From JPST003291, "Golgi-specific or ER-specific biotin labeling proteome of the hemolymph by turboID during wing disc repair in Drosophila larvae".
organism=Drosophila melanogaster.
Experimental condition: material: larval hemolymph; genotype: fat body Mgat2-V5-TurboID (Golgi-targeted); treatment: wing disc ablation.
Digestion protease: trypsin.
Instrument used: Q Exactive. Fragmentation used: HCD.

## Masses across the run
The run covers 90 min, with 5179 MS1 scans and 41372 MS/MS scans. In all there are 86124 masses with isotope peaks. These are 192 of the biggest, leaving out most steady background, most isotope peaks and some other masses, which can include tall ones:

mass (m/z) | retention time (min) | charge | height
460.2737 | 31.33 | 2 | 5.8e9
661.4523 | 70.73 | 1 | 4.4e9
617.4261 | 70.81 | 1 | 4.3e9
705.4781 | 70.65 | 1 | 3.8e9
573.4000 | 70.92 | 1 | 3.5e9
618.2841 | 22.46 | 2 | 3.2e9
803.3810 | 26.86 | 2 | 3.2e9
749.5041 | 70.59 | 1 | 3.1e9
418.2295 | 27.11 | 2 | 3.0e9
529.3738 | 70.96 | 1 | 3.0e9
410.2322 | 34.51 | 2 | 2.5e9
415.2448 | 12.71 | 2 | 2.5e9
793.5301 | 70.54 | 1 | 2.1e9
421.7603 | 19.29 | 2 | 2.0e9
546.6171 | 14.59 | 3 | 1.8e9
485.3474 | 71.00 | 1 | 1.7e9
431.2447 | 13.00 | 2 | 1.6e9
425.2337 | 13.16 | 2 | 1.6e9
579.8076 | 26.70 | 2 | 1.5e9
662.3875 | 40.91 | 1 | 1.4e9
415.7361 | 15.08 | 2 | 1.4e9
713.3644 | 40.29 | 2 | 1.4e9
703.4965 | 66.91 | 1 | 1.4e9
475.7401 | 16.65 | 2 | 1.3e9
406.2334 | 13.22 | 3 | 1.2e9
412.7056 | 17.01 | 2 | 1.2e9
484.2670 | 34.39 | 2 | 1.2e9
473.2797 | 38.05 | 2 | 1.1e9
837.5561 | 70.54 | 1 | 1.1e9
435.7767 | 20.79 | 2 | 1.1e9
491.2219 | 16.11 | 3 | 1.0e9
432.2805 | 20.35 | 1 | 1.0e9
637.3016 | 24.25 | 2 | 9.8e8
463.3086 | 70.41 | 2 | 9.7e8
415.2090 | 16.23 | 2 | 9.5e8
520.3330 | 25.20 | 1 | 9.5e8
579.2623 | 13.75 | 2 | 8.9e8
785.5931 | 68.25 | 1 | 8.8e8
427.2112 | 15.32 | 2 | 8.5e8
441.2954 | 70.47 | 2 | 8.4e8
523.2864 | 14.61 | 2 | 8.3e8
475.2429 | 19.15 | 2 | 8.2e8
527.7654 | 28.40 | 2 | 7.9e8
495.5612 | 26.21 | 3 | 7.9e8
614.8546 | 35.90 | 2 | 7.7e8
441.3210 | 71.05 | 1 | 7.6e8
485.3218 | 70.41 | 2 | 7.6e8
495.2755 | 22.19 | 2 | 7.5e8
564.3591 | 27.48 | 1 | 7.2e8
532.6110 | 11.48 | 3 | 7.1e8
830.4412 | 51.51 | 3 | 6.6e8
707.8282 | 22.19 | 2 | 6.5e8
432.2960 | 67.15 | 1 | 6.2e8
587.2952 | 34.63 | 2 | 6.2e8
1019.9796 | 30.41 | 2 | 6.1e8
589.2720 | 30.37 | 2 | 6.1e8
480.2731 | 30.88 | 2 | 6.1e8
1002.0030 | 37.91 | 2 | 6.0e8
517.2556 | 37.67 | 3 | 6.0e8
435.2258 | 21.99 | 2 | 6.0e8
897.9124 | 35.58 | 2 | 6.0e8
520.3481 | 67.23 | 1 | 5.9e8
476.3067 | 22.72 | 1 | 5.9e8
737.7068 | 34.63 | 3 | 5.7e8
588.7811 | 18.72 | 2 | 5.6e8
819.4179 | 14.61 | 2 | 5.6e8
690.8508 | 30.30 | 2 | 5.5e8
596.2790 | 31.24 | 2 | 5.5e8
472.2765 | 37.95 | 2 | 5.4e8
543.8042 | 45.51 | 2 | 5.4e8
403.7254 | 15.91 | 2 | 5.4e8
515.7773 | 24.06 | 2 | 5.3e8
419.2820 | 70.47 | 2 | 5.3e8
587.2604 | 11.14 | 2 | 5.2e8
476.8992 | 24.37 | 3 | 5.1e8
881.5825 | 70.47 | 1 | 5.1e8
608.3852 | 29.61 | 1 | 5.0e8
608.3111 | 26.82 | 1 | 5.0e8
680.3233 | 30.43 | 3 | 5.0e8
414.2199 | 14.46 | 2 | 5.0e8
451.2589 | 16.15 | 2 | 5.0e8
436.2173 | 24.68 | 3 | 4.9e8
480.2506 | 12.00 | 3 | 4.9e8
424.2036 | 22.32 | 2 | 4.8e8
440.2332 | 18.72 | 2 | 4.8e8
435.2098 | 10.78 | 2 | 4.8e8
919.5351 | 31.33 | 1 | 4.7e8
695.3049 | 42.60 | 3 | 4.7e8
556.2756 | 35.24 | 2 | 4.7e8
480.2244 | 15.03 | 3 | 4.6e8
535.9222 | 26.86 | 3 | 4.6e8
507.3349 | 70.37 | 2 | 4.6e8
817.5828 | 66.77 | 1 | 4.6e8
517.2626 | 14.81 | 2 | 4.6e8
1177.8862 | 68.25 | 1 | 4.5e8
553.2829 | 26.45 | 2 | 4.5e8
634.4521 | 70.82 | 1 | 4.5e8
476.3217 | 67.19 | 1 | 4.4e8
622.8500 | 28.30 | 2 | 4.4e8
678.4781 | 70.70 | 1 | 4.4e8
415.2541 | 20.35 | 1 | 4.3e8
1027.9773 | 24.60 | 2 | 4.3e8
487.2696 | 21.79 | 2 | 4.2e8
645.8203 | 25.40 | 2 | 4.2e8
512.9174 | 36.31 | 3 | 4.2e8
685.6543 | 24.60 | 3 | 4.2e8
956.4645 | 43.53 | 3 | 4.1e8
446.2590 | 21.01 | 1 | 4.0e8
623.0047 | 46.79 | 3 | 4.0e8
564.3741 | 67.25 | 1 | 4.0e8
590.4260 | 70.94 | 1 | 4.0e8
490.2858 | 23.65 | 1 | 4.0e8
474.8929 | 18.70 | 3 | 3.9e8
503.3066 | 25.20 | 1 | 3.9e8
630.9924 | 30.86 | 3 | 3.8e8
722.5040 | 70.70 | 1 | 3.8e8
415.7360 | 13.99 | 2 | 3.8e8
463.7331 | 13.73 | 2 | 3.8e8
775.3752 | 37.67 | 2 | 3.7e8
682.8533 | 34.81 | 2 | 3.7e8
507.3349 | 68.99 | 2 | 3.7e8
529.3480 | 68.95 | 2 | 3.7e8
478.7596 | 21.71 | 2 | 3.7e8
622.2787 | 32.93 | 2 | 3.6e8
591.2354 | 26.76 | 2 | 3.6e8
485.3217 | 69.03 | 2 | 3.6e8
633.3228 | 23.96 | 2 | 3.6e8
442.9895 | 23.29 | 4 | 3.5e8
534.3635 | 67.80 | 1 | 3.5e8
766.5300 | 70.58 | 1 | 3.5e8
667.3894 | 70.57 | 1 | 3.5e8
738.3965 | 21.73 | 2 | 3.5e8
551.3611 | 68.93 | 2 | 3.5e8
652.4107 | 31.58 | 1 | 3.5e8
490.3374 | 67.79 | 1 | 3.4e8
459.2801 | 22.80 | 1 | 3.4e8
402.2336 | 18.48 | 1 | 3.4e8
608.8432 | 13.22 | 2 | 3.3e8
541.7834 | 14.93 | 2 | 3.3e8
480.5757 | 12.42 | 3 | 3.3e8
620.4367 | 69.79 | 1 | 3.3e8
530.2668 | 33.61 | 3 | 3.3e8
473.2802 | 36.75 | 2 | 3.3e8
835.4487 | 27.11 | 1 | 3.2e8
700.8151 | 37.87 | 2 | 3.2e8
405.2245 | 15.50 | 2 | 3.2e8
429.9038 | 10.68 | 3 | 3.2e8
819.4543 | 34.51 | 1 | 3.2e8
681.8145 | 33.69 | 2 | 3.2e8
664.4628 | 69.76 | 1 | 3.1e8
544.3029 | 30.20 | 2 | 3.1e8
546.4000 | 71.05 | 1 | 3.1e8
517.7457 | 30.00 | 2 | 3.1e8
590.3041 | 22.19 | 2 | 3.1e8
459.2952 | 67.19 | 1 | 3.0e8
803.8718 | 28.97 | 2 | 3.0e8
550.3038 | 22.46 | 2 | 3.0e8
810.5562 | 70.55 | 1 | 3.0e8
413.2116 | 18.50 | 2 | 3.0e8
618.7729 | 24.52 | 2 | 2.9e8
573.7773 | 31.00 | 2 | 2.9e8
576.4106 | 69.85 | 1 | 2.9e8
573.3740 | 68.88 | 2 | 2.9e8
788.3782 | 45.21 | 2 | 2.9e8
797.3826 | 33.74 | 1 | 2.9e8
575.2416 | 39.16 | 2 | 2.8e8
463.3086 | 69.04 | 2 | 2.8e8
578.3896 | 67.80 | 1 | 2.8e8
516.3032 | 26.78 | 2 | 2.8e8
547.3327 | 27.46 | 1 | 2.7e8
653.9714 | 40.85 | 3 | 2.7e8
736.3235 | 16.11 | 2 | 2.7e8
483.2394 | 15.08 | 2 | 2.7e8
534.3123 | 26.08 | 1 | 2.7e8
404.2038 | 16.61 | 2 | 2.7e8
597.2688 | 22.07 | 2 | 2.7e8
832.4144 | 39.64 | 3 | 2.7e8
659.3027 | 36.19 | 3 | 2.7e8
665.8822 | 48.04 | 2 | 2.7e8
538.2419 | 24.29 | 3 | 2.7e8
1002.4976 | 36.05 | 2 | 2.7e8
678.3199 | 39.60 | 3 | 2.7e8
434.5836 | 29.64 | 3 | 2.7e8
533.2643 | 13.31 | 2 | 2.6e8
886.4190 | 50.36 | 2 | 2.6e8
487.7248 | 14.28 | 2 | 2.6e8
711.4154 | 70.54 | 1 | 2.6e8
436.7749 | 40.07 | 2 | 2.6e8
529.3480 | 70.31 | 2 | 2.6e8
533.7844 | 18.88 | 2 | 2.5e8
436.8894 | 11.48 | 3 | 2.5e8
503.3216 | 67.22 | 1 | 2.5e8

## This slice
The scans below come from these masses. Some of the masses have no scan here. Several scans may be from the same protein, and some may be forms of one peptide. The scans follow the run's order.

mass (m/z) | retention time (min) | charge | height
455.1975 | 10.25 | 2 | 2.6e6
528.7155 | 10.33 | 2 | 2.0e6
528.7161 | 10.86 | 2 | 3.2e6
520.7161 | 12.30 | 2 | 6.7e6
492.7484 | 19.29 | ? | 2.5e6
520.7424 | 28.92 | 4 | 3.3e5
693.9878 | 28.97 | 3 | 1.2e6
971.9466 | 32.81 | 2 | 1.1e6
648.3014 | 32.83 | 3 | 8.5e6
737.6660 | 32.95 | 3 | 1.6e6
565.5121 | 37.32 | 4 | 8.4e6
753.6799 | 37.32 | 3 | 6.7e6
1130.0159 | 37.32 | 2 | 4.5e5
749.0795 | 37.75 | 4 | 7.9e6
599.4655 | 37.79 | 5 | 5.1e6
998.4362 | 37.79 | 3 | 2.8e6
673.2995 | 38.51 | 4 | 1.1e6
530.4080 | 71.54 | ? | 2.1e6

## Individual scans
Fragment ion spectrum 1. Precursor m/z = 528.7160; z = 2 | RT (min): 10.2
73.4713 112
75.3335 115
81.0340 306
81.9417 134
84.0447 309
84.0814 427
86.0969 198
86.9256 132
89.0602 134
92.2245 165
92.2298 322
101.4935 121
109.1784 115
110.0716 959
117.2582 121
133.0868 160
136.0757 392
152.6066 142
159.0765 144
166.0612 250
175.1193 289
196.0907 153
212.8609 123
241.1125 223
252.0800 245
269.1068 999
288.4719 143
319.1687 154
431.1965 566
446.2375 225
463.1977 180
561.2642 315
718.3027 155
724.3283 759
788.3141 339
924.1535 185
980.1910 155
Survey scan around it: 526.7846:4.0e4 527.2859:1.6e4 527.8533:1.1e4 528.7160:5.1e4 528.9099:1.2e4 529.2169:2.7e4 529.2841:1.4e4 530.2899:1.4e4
What each peak is: y1 = 175.12 | y6 = 788.31 | y7++ = 463.20 | b2 = 269.11 | y4-CH4SO = 446.24 | y5-CH4SO = 561.26 | y6-CH4SO = 724.33 | y7-CH4SO++ = 431.20 | a2 = 241.11 | imm. H = 110.07 | imm. Y = 136.08
Peptide matches:
1. MHYDTSM[Oxidation]R [about even, 50%]
2. anything else [about even, 50%]
Source protein: Larval serum protein 2 (Lsp2, Q24388), if the peptide is right

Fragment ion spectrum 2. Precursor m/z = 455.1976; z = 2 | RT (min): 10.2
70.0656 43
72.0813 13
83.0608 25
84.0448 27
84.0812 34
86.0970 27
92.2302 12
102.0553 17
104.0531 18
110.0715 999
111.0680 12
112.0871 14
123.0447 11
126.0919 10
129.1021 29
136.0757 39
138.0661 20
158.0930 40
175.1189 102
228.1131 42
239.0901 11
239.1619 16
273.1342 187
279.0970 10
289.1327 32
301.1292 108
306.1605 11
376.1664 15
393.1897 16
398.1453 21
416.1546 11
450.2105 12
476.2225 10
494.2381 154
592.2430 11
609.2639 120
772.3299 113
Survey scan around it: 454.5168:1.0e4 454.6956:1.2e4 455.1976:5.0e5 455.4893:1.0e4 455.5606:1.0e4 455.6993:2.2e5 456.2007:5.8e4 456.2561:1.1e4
What each peak is: y1 = 175.12 | y2 = 306.16 | y3 = 393.19 | y4 = 494.24 | y5 = 609.26 | y6 = 772.33 | b2 = 301.13 | b3 = 416.15 | y1-NH3 = 158.09 | y2-NH3 = 289.13 | y3-NH3 = 376.17 | y4-H2O = 476.22 | y5-NH3 = 592.24 | b3-H2O = 398.15 | a2 = 273.13 | int YD = 279.10 | imm. M = 104.05 | imm. H = 110.07 | imm. R-NH3 = 112.09 | imm. Y = 136.08
Peptide matches:
1. HYDTSMR [almost certain, 99%]
Source protein: Larval serum protein 2 (Lsp2, Q24388)

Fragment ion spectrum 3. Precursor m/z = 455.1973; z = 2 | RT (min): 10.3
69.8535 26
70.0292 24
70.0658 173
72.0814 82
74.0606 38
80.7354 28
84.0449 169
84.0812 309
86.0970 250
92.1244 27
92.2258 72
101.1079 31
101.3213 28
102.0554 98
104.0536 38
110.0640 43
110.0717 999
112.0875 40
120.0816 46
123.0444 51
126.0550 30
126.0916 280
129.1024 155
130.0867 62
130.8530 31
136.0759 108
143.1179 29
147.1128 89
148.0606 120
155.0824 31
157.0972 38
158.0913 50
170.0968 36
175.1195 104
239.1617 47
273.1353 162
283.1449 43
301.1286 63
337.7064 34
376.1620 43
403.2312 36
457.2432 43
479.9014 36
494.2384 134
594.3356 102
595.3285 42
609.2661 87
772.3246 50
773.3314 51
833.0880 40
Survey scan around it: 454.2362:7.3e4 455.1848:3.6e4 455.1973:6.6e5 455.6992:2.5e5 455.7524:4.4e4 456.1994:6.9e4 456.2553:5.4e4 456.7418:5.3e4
Same precursor as scan 2 and at about the same time. The peaks in common include scan 2's b2, y1, y4, y5 and y6.
What each peak is: y1 = 175.12 | y4 = 494.24 | y5 = 609.27 | y6 = 772.32 | b2 = 301.13 | y1-NH3 = 158.09 | y3-NH3 = 376.16 | a2 = 273.14 | imm. T = 74.06 | imm. M = 104.05 | imm. H = 110.07 | imm. R-NH3 = 112.09 | imm. Y = 136.08 | y6 isotope = 773.33
Peptide matches:
1. HYDTSMR [more likely than not, 75%]
2. anything else [less likely, 25%]
Source protein: Larval serum protein 2 (Lsp2, Q24388), if the peptide is right

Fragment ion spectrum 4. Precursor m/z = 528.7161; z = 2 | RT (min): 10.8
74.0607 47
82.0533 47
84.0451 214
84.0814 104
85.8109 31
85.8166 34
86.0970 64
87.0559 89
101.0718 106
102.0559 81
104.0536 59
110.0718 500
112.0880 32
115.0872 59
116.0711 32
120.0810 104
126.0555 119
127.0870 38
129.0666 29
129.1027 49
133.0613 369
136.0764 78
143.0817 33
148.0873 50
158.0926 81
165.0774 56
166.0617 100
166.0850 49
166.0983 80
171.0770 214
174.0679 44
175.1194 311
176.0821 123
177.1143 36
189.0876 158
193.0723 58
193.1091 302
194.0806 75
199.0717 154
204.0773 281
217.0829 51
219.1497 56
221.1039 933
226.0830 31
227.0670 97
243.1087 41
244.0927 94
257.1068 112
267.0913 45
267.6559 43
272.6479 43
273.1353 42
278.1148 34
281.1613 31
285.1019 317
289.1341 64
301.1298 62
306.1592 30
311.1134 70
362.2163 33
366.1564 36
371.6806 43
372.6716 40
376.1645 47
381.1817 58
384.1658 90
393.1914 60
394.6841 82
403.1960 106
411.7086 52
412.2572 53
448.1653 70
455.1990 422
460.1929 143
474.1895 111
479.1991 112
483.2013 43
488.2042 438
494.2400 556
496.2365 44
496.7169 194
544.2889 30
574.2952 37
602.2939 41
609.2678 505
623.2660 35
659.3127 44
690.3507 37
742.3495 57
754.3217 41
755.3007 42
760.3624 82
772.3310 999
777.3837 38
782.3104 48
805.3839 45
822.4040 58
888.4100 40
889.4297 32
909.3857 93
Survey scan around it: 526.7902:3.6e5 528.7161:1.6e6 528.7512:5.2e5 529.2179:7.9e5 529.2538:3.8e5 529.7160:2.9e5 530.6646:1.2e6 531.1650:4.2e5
Against scan 2, the neutral mass is about 147.04 Da heavier. Recurring here: that scan's y1, y2, y3, y4, y5 and y6. Moved by the same mass: that scan's b2 to 448.17 (b3 here).
What each peak is: y1 = 175.12 | y2 = 306.16 | y3 = 393.19 | y4 = 494.24 | y5 = 609.27 | y6 = 772.33 | y7 = 909.39 | y7++ = 455.20 | b2 = 285.10 | b3 = 448.17 | y1-NH3 = 158.09 | y2-NH3 = 289.13 | y3-NH3 = 376.16 | y6-H2O = 754.32 | y6-NH3 = 755.30 | b2-CH4SO = 221.10 | b2-H2O = 267.09 | b3-CH4SO = 384.17 | a2 = 257.11 | p-CH4SO++ = 496.72 | imm. T = 74.06 | imm. M = 104.05 | imm. H = 110.07 | imm. R-NH3 = 112.09 | imm. Y = 136.08
Peptide matches:
1. M[Oxidation]HYDTSMR [almost certain, 99%]
Source protein: Larval serum protein 2 (Lsp2, Q24388)

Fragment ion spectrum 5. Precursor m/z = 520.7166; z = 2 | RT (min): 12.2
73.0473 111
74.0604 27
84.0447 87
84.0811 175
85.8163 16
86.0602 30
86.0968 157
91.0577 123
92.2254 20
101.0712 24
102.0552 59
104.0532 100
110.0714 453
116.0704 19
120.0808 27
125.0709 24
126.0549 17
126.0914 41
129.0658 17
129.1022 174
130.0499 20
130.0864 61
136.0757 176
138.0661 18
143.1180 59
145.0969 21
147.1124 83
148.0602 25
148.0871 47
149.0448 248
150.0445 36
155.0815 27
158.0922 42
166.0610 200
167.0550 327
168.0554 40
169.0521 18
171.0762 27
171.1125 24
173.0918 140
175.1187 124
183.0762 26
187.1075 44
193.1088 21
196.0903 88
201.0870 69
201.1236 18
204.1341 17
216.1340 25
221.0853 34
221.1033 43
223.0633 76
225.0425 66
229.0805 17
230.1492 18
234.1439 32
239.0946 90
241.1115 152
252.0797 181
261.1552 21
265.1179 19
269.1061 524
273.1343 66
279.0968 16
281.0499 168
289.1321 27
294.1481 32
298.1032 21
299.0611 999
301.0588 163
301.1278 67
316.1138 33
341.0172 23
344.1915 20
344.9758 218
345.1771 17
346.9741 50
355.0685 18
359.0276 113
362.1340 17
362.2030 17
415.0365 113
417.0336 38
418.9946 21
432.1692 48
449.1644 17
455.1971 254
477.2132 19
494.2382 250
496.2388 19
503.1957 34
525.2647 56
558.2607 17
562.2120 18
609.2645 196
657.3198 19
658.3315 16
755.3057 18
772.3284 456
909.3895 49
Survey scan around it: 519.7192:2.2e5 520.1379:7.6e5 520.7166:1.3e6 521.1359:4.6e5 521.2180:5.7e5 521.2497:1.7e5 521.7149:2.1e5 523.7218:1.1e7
Relative to scan 4, this peptide measures about 16.00 Da lighter. Shared peaks include scan 4's y1, y4, y5, y6, y7 and y7++. Shifted by that mass: scan 4's b2 to 269.11, b3 to 432.17.
What each peak is: y1 = 175.12 | y4 = 494.24 | y5 = 609.26 | y6 = 772.33 | y7 = 909.39 | y7++ = 455.20 | b2 = 269.11 | b3 = 432.17 | y1-NH3 = 158.09 | y2-NH3 = 289.13 | y4-NH3 = 477.21 | y6-NH3 = 755.31 | a2 = 241.11 | imm. T = 74.06 | imm. M = 104.05 | imm. H = 110.07 | imm. Y = 136.08
Peptide matches:
1. MHYDTSMR [almost certain, 99%]
Source protein: Larval serum protein 2 (Lsp2, Q24388)

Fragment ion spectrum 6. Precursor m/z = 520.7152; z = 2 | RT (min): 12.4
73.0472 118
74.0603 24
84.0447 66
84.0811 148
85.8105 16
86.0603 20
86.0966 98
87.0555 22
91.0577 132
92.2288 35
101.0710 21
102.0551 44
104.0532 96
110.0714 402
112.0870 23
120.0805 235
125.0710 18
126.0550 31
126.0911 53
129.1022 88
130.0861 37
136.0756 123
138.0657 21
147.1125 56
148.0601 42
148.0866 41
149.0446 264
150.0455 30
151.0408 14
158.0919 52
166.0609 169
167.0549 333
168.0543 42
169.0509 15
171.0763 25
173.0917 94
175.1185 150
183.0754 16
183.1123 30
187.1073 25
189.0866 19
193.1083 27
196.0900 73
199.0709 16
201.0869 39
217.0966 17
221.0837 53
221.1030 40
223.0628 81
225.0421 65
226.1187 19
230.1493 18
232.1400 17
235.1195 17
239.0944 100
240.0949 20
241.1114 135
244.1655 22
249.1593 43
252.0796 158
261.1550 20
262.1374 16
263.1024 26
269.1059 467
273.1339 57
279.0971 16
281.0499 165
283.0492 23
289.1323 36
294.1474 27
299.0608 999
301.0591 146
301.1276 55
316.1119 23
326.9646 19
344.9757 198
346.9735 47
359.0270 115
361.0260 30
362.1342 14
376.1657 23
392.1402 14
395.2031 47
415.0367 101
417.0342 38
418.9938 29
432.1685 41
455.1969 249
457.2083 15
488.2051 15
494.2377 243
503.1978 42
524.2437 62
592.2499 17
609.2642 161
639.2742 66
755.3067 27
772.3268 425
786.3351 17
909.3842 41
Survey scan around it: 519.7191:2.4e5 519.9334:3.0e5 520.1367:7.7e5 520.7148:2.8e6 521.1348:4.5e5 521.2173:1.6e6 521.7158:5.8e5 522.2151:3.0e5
Same precursor as scan 5 and at about the same time. The peaks in common include scan 5's b2, b3, y1, y4, y5, y6, y7 and y7++.
What each peak is: y1 = 175.12 | y4 = 494.24 | y5 = 609.26 | y6 = 772.33 | y7 = 909.38 | y7++ = 455.20 | b2 = 269.11 | b3 = 432.17 | y1-NH3 = 158.09 | y2-NH3 = 289.13 | y3-NH3 = 376.17 | y6-NH3 = 755.31 | a2 = 241.11 | imm. T = 74.06 | imm. M = 104.05 | imm. H = 110.07 | imm. R-NH3 = 112.09 | imm. Y = 136.08
Peptide matches:
1. MHYDTSMR [highly likely, 90%]
Source protein: Larval serum protein 2 (Lsp2, Q24388)

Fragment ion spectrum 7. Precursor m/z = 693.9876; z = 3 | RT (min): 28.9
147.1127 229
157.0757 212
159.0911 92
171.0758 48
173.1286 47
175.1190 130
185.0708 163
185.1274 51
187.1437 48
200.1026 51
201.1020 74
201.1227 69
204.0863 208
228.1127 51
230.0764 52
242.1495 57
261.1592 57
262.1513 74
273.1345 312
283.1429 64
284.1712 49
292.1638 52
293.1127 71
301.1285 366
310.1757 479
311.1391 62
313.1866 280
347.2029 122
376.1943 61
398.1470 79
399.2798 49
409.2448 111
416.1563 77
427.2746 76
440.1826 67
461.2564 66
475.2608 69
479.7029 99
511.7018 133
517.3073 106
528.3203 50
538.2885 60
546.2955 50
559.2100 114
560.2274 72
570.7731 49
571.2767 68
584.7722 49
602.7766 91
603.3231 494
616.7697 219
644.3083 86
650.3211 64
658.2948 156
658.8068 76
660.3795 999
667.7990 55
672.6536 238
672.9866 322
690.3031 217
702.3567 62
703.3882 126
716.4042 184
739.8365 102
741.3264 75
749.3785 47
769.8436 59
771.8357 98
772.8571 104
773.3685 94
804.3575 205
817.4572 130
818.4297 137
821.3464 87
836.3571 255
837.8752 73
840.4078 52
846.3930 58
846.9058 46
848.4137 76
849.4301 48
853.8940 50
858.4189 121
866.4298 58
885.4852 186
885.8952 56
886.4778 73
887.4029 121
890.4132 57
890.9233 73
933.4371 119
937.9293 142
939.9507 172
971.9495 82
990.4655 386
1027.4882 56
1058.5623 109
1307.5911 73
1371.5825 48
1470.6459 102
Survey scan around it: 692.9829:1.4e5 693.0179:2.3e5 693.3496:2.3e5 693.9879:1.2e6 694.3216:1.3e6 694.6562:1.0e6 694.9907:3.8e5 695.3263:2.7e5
What each peak is: y1 = 147.11 | y2 = 310.18 | y3 = 409.24 | y4 = 538.29 | y6 = 848.41 | y8 = 1058.56 | y14++ = 890.41 | y15++ = 971.95 | b2 = 301.13 | b3 = 416.16 | b8++ = 511.70 | b9++ = 560.23 | b10++ = 616.77 | b11++ = 690.30 | b12++ = 771.84 | b13++ = 836.36 | b14++ = 885.90 | y2-H2O = 292.16 | y12-H2O++ = 773.37 | y14-CH4SO++ = 858.42 | y15-CH4SO++ = 939.95 | b3-H2O = 398.15 | a2 = 273.13 | p-CH4SO+++ = 672.65 | int FYE = 440.18 | int PIFYE = 650.32 | p-CH4SO+++ isotope = 672.99
Peptide matches:
1. HYDTSM[Oxidation]RDPIFYEVYK [almost certain, 99%]
Source protein: Larval serum protein 2 (Lsp2, Q24388)

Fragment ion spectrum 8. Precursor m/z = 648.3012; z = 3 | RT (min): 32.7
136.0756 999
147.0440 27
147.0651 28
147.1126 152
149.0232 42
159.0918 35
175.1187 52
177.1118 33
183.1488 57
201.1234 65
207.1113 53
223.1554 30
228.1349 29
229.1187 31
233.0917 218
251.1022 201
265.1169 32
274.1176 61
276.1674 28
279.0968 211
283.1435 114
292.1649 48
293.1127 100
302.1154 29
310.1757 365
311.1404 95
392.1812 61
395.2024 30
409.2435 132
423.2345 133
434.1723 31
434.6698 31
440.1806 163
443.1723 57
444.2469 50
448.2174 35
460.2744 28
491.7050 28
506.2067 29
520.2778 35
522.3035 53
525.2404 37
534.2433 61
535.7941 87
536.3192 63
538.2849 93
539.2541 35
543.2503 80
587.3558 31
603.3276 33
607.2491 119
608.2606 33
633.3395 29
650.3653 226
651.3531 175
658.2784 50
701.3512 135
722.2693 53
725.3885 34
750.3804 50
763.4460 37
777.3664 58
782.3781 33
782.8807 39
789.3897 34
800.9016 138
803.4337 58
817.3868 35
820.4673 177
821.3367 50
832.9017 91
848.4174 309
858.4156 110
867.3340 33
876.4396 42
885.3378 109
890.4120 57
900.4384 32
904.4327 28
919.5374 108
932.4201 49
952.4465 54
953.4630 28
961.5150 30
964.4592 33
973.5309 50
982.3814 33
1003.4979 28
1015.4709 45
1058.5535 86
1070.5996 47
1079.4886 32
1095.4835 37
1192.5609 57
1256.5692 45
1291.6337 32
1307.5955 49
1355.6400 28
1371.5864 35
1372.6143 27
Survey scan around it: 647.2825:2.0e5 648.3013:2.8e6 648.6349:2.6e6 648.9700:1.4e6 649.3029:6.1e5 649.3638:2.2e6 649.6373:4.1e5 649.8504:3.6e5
Compared with scan 7, this peptide measures about 137.06 Da lighter. The peaks in common include that scan's y1, y2, y3, y4, y6, y8 and y14++. Moved by the same mass, divided by the ion's charge: scan 7's b3 to 279.10 (b2 here), b8++ to 443.17 (b7++ here), b9++ to 491.71 (b8++ here).
What each peak is: y1 = 147.11 | y2 = 310.18 | y3 = 409.24 | y4 = 538.28 | y5 = 701.35 | y6 = 848.42 | y8 = 1058.55 | y12++ = 782.38 | y13++ = 832.90 | y14++ = 890.41 | b2 = 279.10 | b7 = 885.34 | b7++ = 443.17 | b8 = 982.38 | b8++ = 491.71 | b9 = 1095.48 | y2-H2O = 292.16 | y4-H2O = 520.28 | y12-CH4SO++ = 750.38 | y13-CH4SO++ = 800.90 | y14-CH4SO++ = 858.42 | b7-CH4SO = 821.34 | b7-H2O = 867.33 | b7-H2O++ = 434.17 | a2 = 251.10 | int EV-CO = 201.12 | int EV = 229.12 | int YE-CO = 265.12 | int FY-CO = 283.14 | int YE = 293.11 | int FY = 311.14 | int YEV = 392.18 | int FYE = 440.18 | imm. Y = 136.08 | b7-H2O++ isotope = 434.67 | y12++ isotope = 782.88
Peptide matches:
1. YDTSM[Oxidation]RDPIFYEVYK [almost certain, 99%]
Source protein: Larval serum protein 2 (Lsp2, Q24388)

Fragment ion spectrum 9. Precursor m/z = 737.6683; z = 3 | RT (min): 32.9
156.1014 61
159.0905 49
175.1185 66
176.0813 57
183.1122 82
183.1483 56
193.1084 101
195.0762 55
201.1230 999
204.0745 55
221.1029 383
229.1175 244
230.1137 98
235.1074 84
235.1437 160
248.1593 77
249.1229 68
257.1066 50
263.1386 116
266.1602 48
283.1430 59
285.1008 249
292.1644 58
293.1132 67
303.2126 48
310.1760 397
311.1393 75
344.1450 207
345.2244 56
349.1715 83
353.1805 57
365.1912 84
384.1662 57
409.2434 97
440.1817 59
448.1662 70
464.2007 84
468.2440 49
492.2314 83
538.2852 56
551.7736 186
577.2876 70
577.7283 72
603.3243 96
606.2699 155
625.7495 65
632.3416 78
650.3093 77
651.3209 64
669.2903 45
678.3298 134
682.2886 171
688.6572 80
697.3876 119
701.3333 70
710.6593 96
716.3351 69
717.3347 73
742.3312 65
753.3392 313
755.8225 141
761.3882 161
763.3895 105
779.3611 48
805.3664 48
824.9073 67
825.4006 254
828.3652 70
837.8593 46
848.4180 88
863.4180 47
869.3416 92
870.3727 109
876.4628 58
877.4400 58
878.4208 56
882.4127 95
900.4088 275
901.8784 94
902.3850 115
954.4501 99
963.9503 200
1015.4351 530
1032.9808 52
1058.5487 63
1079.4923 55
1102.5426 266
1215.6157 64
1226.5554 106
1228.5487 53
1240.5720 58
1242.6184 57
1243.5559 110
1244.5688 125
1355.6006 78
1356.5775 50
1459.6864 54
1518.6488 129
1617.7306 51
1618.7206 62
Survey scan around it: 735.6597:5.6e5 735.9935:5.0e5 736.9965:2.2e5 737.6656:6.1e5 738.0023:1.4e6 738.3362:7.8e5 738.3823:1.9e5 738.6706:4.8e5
Relative to scan 7, the neutral mass is about 131.04 Da heavier. The peaks in common include scan 7's y2, y3, y4, y6 and y8. Shifted by that mass, divided by the ion's charge: scan 7's b9++ to 625.75 (b10++ here), b10++ to 682.29 (b11++ here), b11++ to 755.82 (b12++ here), b13++ to 901.88 (b14++ here).
What each peak is: y2 = 310.18 | y3 = 409.24 | y4 = 538.29 | y6 = 848.42 | y8 = 1058.55 | y13++ = 824.91 | y14++ = 882.41 | y15++ = 963.95 | y16+++ = 688.66 | b2 = 285.10 | b3 = 448.17 | b10++ = 625.75 | b11++ = 682.29 | b12++ = 755.82 | b14++ = 901.88 | y2-H2O = 292.16 | b2-CH4SO = 221.10 | b3-CH4SO = 384.17 | a2 = 257.11 | p-CH4SO+++ = 716.34 | b14++ isotope = 902.39
Peptide matches:
1. M[Oxidation]HYDTSMRDPIFYEVYK [almost certain, 98%]
Source protein: Larval serum protein 2 (Lsp2, Q24388)

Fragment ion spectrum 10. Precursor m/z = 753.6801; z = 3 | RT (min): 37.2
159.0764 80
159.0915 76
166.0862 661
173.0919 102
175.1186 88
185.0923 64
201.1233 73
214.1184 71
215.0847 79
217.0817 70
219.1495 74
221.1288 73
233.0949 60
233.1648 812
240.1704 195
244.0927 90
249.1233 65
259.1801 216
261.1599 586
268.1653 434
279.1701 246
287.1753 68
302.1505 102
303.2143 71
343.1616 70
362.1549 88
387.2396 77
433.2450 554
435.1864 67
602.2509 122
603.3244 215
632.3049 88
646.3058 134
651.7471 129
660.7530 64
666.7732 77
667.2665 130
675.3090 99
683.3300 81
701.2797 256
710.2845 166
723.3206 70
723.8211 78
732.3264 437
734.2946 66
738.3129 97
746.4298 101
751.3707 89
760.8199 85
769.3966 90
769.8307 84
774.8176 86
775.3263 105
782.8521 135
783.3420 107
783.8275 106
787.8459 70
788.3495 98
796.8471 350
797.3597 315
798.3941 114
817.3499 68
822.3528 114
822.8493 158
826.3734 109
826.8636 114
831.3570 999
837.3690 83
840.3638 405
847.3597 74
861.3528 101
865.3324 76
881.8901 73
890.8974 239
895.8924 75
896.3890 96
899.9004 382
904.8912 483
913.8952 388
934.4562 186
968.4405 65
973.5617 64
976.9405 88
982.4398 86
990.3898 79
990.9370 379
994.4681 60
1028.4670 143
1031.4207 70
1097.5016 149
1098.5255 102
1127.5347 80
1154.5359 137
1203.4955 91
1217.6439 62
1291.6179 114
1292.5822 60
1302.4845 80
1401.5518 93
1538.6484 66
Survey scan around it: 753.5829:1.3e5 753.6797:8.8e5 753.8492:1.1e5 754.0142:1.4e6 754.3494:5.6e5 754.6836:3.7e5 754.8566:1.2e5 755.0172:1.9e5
What each peak is: y1 = 166.09 | y2 = 279.17 | y4 = 433.25 | y9 = 968.44 | b2 = 261.16 | b8 = 934.46 | b10 = 1154.54 | b11++ = 646.31 | b13++ = 732.33 | b14++ = 796.85 | b15++ = 840.36 | b16++ = 913.90 | b18++ = 990.94 | b13-H2O++ = 723.32 | b13-NH3++ = 723.82 | b14-H2O++ = 787.85 | b15-H2O++ = 831.36 | b16-H2O++ = 904.89 | a2 = 233.16 | int VN = 214.12 | int ES = 217.08 | int NE = 244.09 | int PGL = 268.17 | int FPG = 302.15 | int VNE = 343.16 | b14-H2O++ isotope = 788.35
Peptide matches:
1. FIVNEGHHYGHGDESFPGLF [almost certain, 99%]
Source protein: Larval serum protein 2 (Lsp2, Q24388)

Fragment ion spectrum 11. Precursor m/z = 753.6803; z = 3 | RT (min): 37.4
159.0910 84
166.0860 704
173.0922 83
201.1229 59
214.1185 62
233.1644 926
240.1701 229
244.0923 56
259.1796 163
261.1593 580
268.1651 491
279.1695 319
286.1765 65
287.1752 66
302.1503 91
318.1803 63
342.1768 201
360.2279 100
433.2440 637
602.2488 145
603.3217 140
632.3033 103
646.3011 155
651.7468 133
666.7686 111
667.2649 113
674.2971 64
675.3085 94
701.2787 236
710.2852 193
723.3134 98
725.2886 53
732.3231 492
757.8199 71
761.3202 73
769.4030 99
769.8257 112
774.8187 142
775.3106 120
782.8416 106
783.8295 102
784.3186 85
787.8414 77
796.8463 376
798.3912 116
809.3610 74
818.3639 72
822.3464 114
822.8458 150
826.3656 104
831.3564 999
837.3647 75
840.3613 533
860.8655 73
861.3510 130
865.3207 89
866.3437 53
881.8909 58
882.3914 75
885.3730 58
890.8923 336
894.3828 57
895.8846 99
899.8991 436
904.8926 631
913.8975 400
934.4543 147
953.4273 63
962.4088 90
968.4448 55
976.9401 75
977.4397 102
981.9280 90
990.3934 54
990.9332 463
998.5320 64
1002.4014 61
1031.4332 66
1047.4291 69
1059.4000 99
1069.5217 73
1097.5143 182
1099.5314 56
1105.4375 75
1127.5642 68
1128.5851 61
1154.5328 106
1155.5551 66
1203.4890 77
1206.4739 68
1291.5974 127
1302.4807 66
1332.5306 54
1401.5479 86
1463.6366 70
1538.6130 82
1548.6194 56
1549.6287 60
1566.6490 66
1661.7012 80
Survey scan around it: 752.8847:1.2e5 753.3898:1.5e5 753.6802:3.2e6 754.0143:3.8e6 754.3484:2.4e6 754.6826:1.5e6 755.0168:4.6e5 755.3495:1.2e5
Same precursor as scan 10 and at about the same time. Shared peaks include scan 10's b13++, b14++, b15++, b16++, b18++, y1, y2 and y4.
What each peak is: y1 = 166.09 | y2 = 279.17 | y4 = 433.24 | b2 = 261.16 | b3 = 360.23 | b8 = 934.45 | b9 = 1097.51 | b10 = 1154.53 | b11 = 1291.60 | b11++ = 646.30 | b13 = 1463.64 | b13++ = 732.32 | b14++ = 796.85 | b15++ = 840.36 | b16++ = 913.90 | b18++ = 990.93 | y3-H2O = 318.18 | b13-H2O++ = 723.31 | b14-H2O++ = 787.84 | b15-H2O = 1661.70 | b15-H2O++ = 831.36 | b16-H2O++ = 904.89 | b18-H2O++ = 981.93 | a2 = 233.16 | a9 = 1069.52 | int VN = 214.12 | int NE = 244.09 | int PGL = 268.17 | int FPG = 302.15
Peptide matches:
1. FIVNEGHHYGHGDESFPGLF [almost certain, 99%]
Source protein: Larval serum protein 2 (Lsp2, Q24388)

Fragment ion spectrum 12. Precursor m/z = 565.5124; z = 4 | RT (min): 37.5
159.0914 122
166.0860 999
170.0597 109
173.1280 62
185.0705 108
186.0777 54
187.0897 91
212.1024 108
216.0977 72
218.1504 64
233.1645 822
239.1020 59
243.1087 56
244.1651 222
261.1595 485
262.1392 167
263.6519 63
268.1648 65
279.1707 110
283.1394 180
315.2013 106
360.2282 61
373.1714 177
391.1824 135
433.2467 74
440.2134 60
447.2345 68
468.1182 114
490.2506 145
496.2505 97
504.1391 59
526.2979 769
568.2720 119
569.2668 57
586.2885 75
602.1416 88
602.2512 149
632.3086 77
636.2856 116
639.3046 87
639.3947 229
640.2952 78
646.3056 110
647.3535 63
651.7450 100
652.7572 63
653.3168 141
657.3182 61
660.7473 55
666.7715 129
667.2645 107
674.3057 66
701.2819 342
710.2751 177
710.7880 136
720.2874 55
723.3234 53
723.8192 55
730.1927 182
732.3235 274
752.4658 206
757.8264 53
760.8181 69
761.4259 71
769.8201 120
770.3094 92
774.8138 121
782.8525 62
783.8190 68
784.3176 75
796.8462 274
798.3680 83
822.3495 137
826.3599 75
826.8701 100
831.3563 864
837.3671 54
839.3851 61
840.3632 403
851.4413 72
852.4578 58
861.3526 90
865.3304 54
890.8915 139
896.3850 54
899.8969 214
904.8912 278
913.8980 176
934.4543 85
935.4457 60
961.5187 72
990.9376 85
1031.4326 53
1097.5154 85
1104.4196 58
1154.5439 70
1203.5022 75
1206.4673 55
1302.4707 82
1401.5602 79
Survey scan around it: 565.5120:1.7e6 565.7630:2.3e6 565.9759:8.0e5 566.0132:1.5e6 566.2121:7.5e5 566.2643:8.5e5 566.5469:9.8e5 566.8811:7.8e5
The same neutral mass as scan 11, at another charge and at about the same time. Recurring here: scan 11's b13++, b14++, b15++, b16++, b18++, y1, y2 and y4.
What each peak is: y1 = 166.09 | y2 = 279.17 | y4 = 433.25 | b2 = 261.16 | b3 = 360.23 | b8 = 934.45 | b9 = 1097.52 | b10 = 1154.54 | b11++ = 646.31 | b13++ = 732.32 | b14++ = 796.85 | b15++ = 840.36 | b16++ = 913.90 | b18++ = 990.94 | b5-NH3 = 586.29 | b13-H2O++ = 723.32 | b13-NH3++ = 723.82 | b15-H2O++ = 831.36 | b16-H2O++ = 904.89 | a2 = 233.16 | int PGL = 268.16
Peptide matches:
1. FIVNEGHHYGHGDESFPGLF [almost certain, 99%]
Source protein: Larval serum protein 2 (Lsp2, Q24388)

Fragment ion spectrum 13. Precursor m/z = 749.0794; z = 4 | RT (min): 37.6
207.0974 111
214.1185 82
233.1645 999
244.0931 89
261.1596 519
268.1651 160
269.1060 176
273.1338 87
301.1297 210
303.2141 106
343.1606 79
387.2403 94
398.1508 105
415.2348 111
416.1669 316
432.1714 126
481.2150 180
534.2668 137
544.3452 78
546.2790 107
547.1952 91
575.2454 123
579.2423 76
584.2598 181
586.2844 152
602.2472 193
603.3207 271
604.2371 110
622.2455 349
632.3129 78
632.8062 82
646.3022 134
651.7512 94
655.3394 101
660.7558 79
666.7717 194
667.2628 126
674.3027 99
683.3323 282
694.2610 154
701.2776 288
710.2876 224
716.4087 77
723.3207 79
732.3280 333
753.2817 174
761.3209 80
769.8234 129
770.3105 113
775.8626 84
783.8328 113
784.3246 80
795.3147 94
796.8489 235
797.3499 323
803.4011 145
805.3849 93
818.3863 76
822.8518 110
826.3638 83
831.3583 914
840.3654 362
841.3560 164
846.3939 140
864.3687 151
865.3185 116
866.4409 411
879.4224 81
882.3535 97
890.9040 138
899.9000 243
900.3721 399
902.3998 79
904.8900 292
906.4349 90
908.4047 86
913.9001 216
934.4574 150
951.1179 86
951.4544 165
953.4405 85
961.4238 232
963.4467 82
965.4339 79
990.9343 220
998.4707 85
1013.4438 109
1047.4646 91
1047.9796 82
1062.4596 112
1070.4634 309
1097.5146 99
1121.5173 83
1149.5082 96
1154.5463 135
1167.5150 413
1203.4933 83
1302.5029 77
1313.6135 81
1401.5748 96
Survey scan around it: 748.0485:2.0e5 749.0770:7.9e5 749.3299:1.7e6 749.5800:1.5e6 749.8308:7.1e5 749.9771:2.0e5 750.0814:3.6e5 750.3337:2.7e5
Against scan 12, the neutral mass is about 734.27 Da heavier. Shared peaks include that scan's b9, b10, b11++, b13++, b14++, b15++, b16++ and b18++. Moved by the same mass: scan 12's y2 to 1013.44 (y8 here), y4 to 1167.52 (y10 here).
What each peak is: y2 = 207.10 | y5 = 622.25 | y6 = 753.28 | y8 = 1013.44 | y9 = 1070.46 | y10 = 1167.52 | y10++ = 584.26 | b2 = 261.16 | b5 = 603.32 | b8 = 934.46 | b9 = 1097.51 | b10 = 1154.55 | b11++ = 646.30 | b13++ = 732.33 | b14++ = 796.85 | b15++ = 840.37 | b16++ = 913.90 | b18++ = 990.93 | b19++ = 1047.46 | y5-H2O = 604.24 | y7-H2O = 882.35 | y10-H2O = 1149.51 | b5-NH3 = 586.28 | b13-H2O++ = 723.32 | b15-H2O++ = 831.36 | b16-H2O++ = 904.89 | a2 = 233.16 | int VN = 214.12 | int NE = 244.09 | int PGL = 268.17 | int MH = 269.11 | int HY-CO = 273.13 | int HY = 301.13 | int VNE = 343.16 | int FPGL = 415.23 | int MHY = 432.17 | int PGLFM = 546.28 | int MHYD = 547.20 | int FMHY = 579.24 | int PGLFMH = 683.33 | b14++ isotope = 797.35
Peptide matches:
1. FIVNEGHHYGHGDESFPGLFMHYDTS [almost certain, 99%]
Source protein: Larval serum protein 2 (Lsp2, Q24388)

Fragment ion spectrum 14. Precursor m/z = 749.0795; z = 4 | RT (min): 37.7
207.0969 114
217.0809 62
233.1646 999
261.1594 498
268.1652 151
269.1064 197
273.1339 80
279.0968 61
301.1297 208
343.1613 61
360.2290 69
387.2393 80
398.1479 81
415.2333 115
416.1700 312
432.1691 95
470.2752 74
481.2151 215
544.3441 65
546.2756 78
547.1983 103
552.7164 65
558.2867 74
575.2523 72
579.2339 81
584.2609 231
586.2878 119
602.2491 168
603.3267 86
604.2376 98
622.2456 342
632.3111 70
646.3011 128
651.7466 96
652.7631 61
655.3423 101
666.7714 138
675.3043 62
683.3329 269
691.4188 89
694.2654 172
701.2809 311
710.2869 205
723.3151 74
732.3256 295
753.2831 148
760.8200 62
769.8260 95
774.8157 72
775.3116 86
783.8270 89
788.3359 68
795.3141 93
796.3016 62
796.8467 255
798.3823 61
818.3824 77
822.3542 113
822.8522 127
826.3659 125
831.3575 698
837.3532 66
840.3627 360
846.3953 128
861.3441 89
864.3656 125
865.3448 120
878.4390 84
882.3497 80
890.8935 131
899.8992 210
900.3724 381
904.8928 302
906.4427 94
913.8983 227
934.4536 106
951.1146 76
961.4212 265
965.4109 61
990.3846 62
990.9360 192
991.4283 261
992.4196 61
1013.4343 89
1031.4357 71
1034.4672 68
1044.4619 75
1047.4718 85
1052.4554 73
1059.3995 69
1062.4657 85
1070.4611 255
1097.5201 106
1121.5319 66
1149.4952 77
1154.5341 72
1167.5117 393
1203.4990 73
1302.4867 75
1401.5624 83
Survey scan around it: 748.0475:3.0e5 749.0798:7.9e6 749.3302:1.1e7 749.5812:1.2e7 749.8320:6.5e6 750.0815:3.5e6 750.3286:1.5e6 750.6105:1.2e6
Same precursor as scan 13 and at about the same time. Recurring here: scan 13's b19++, y2, y5, y6, y8, y9, y10 and y10++.
What each peak is: y2 = 207.10 | y5 = 622.25 | y6 = 753.28 | y8 = 1013.43 | y9 = 1070.46 | y10 = 1167.51 | y10++ = 584.26 | b2 = 261.16 | b3 = 360.23 | b8 = 934.45 | b9 = 1097.52 | b10 = 1154.53 | b11++ = 646.30 | b13++ = 732.33 | b14++ = 796.85 | b15++ = 840.36 | b16++ = 913.90 | b18++ = 990.94 | b19++ = 1047.47 | y5-H2O = 604.24 | y7-H2O = 882.35 | y9-H2O = 1052.46 | y10-H2O = 1149.50 | y10-H2O++ = 575.25 | b5-NH3 = 586.29 | b13-H2O++ = 723.32 | b14-NH3++ = 788.34 | b15-H2O++ = 831.36 | b16-H2O++ = 904.89 | a2 = 233.16 | int ES = 217.08 | int PGL = 268.17 | int MH = 269.11 | int HY-CO = 273.13 | int YD = 279.10 | int HY = 301.13 | int VNE = 343.16 | int FPGL = 415.23 | int MHY = 432.17 | int PGLFM = 546.28 | int MHYD = 547.20 | int FMHY = 579.23 | int PGLFMH = 683.33
Peptide matches:
1. FIVNEGHHYGHGDESFPGLFMHYDTS [almost certain, 99%]
Source protein: Larval serum protein 2 (Lsp2, Q24388)

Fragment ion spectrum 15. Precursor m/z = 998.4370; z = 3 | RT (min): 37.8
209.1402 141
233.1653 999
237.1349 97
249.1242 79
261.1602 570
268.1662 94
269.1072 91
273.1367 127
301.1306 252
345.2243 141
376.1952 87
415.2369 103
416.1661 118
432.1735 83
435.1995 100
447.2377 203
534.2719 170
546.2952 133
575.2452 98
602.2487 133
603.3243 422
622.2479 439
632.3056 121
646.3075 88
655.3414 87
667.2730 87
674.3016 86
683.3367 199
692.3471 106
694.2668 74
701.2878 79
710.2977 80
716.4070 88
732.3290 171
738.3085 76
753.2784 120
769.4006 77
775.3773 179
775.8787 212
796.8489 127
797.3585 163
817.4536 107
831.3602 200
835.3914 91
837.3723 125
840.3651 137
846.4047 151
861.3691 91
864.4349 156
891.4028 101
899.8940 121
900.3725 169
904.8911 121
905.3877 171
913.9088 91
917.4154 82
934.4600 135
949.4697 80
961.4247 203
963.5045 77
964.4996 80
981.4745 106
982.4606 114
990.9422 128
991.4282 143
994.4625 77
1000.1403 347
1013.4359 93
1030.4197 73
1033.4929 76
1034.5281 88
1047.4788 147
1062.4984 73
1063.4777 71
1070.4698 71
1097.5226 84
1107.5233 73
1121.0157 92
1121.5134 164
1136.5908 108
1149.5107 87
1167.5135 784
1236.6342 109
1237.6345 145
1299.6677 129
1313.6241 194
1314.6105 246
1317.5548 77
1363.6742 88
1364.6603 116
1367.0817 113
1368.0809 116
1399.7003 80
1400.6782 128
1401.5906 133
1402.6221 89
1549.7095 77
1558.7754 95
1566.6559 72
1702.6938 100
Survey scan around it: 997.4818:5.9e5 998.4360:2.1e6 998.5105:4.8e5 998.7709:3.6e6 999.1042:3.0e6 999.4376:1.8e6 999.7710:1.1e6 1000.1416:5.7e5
Same neutral mass as scan 14, in a different charge state and at about the same time. Shared peaks include scan 14's b16++, b18++, b19++, y5, y6, y8, y9 and y10.
What each peak is: y5 = 622.25 | y6 = 753.28 | y7 = 900.37 | y8 = 1013.44 | y9 = 1070.47 | y10 = 1167.51 | y12 = 1401.59 | y15 = 1702.69 | y18++ = 1030.42 | y23++ = 1317.55 | y24++ = 1367.08 | b2 = 261.16 | b5 = 603.32 | b8 = 934.46 | b9 = 1097.52 | b11++ = 646.31 | b13++ = 732.33 | b14++ = 796.85 | b15++ = 840.37 | b16++ = 913.91 | b18++ = 990.94 | b19++ = 1047.48 | b20++ = 1121.02 | y10-H2O = 1149.51 | y10-H2O++ = 575.25 | b8-NH3 = 917.42 | b15-H2O++ = 831.36 | b16-H2O++ = 904.89 | b16-NH3++ = 905.39 | a2 = 233.17 | int PGL = 268.17 | int MH = 269.11 | int HY-CO = 273.14 | int HY = 301.13 | int FPGL = 415.24 | int MHY = 432.17 | int PGLFMH = 683.34 | b20++ isotope = 1121.51
Peptide matches:
1. FIVNEGHHYGHGDESFPGLFMHYDTS [almost certain, 99%]
Source protein: Larval serum protein 2 (Lsp2, Q24388)

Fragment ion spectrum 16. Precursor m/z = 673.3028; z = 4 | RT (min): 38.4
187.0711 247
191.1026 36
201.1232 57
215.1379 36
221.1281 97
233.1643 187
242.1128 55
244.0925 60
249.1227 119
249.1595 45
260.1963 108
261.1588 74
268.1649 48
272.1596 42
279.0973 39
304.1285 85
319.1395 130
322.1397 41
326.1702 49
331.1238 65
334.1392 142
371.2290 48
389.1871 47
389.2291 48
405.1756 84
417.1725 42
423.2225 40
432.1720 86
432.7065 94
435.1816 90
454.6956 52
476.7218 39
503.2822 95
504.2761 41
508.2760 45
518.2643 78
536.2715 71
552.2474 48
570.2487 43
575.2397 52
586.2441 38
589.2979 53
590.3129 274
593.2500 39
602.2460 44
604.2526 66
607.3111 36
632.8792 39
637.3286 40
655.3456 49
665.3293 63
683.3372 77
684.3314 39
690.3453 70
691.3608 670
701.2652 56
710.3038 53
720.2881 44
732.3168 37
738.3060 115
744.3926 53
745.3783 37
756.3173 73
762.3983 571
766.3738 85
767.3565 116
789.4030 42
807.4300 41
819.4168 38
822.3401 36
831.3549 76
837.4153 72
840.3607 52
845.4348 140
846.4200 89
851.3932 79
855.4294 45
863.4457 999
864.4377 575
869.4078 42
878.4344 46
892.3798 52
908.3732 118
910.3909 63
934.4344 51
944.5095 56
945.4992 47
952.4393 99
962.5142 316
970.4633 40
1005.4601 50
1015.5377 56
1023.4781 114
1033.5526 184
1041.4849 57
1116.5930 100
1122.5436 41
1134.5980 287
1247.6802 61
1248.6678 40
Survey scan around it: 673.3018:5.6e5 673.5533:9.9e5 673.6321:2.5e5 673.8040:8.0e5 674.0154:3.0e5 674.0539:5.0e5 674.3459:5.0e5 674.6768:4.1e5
Against scan 13, this peptide measures about 303.11 Da lighter. The peaks in common include that scan's b2, b13++ and b15++. Shifted by that mass, divided by the ion's charge: that scan's y5 to 319.14 (y2 here), y9 to 767.36 (y6 here), y10++ to 432.71 (y7++ here).
What each peak is: y2 = 319.14 | y6 = 767.36 | y7++ = 432.71 | y15+++ = 586.24 | b2 = 261.16 | b8 = 934.43 | b13++ = 732.32 | b15++ = 840.36 | y3-H2O = 432.17 | b15-H2O++ = 831.35 | a2 = 233.16
Peptide matches:
1. FIVNEGHHYGHGDESFPGLFMHY [about even, 60%]
2. anything else [about even, 40%]
Source protein: Larval serum protein 2 (Lsp2, Q24388), if the peptide is right

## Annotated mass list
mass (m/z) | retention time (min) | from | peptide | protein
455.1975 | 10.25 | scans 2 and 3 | HYDTSMR | Lsp2
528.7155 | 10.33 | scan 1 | MHYDTSM[Oxidation]R (only a guess) | Lsp2, if the peptide is right
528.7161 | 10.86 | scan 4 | M[Oxidation]HYDTSMR | Lsp2
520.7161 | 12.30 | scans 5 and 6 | MHYDTSMR | Lsp2
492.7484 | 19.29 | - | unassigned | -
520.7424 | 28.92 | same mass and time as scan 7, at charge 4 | HYDTSM[Oxidation]RDPIFYEVYK | Lsp2
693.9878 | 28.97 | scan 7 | HYDTSM[Oxidation]RDPIFYEVYK | Lsp2
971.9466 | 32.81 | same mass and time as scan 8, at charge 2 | YDTSM[Oxidation]RDPIFYEVYK | Lsp2
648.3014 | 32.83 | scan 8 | YDTSM[Oxidation]RDPIFYEVYK | Lsp2
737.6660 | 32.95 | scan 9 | M[Oxidation]HYDTSMRDPIFYEVYK | Lsp2
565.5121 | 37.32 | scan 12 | FIVNEGHHYGHGDESFPGLF | Lsp2
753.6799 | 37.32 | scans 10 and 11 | FIVNEGHHYGHGDESFPGLF | Lsp2
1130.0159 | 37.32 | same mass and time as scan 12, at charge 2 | FIVNEGHHYGHGDESFPGLF | Lsp2
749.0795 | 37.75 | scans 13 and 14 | FIVNEGHHYGHGDESFPGLFMHYDTS | Lsp2
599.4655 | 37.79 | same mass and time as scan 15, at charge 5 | FIVNEGHHYGHGDESFPGLFMHYDTS | Lsp2
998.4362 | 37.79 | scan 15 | FIVNEGHHYGHGDESFPGLFMHYDTS | Lsp2
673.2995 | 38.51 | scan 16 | FIVNEGHHYGHGDESFPGLFMHY (uncertain) | Lsp2, if the peptide is right
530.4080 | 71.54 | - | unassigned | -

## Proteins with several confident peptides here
- Scans 2, 4, 5, 6, 7, 8, 9, 10, 11, 12, 13, 14 and 15: 7 peptides of Larval serum protein 2 (Lsp2, Q24388). These scans cover residues 378-414 of its 701 residues. Scans 1, 3 and 16 may belong here too.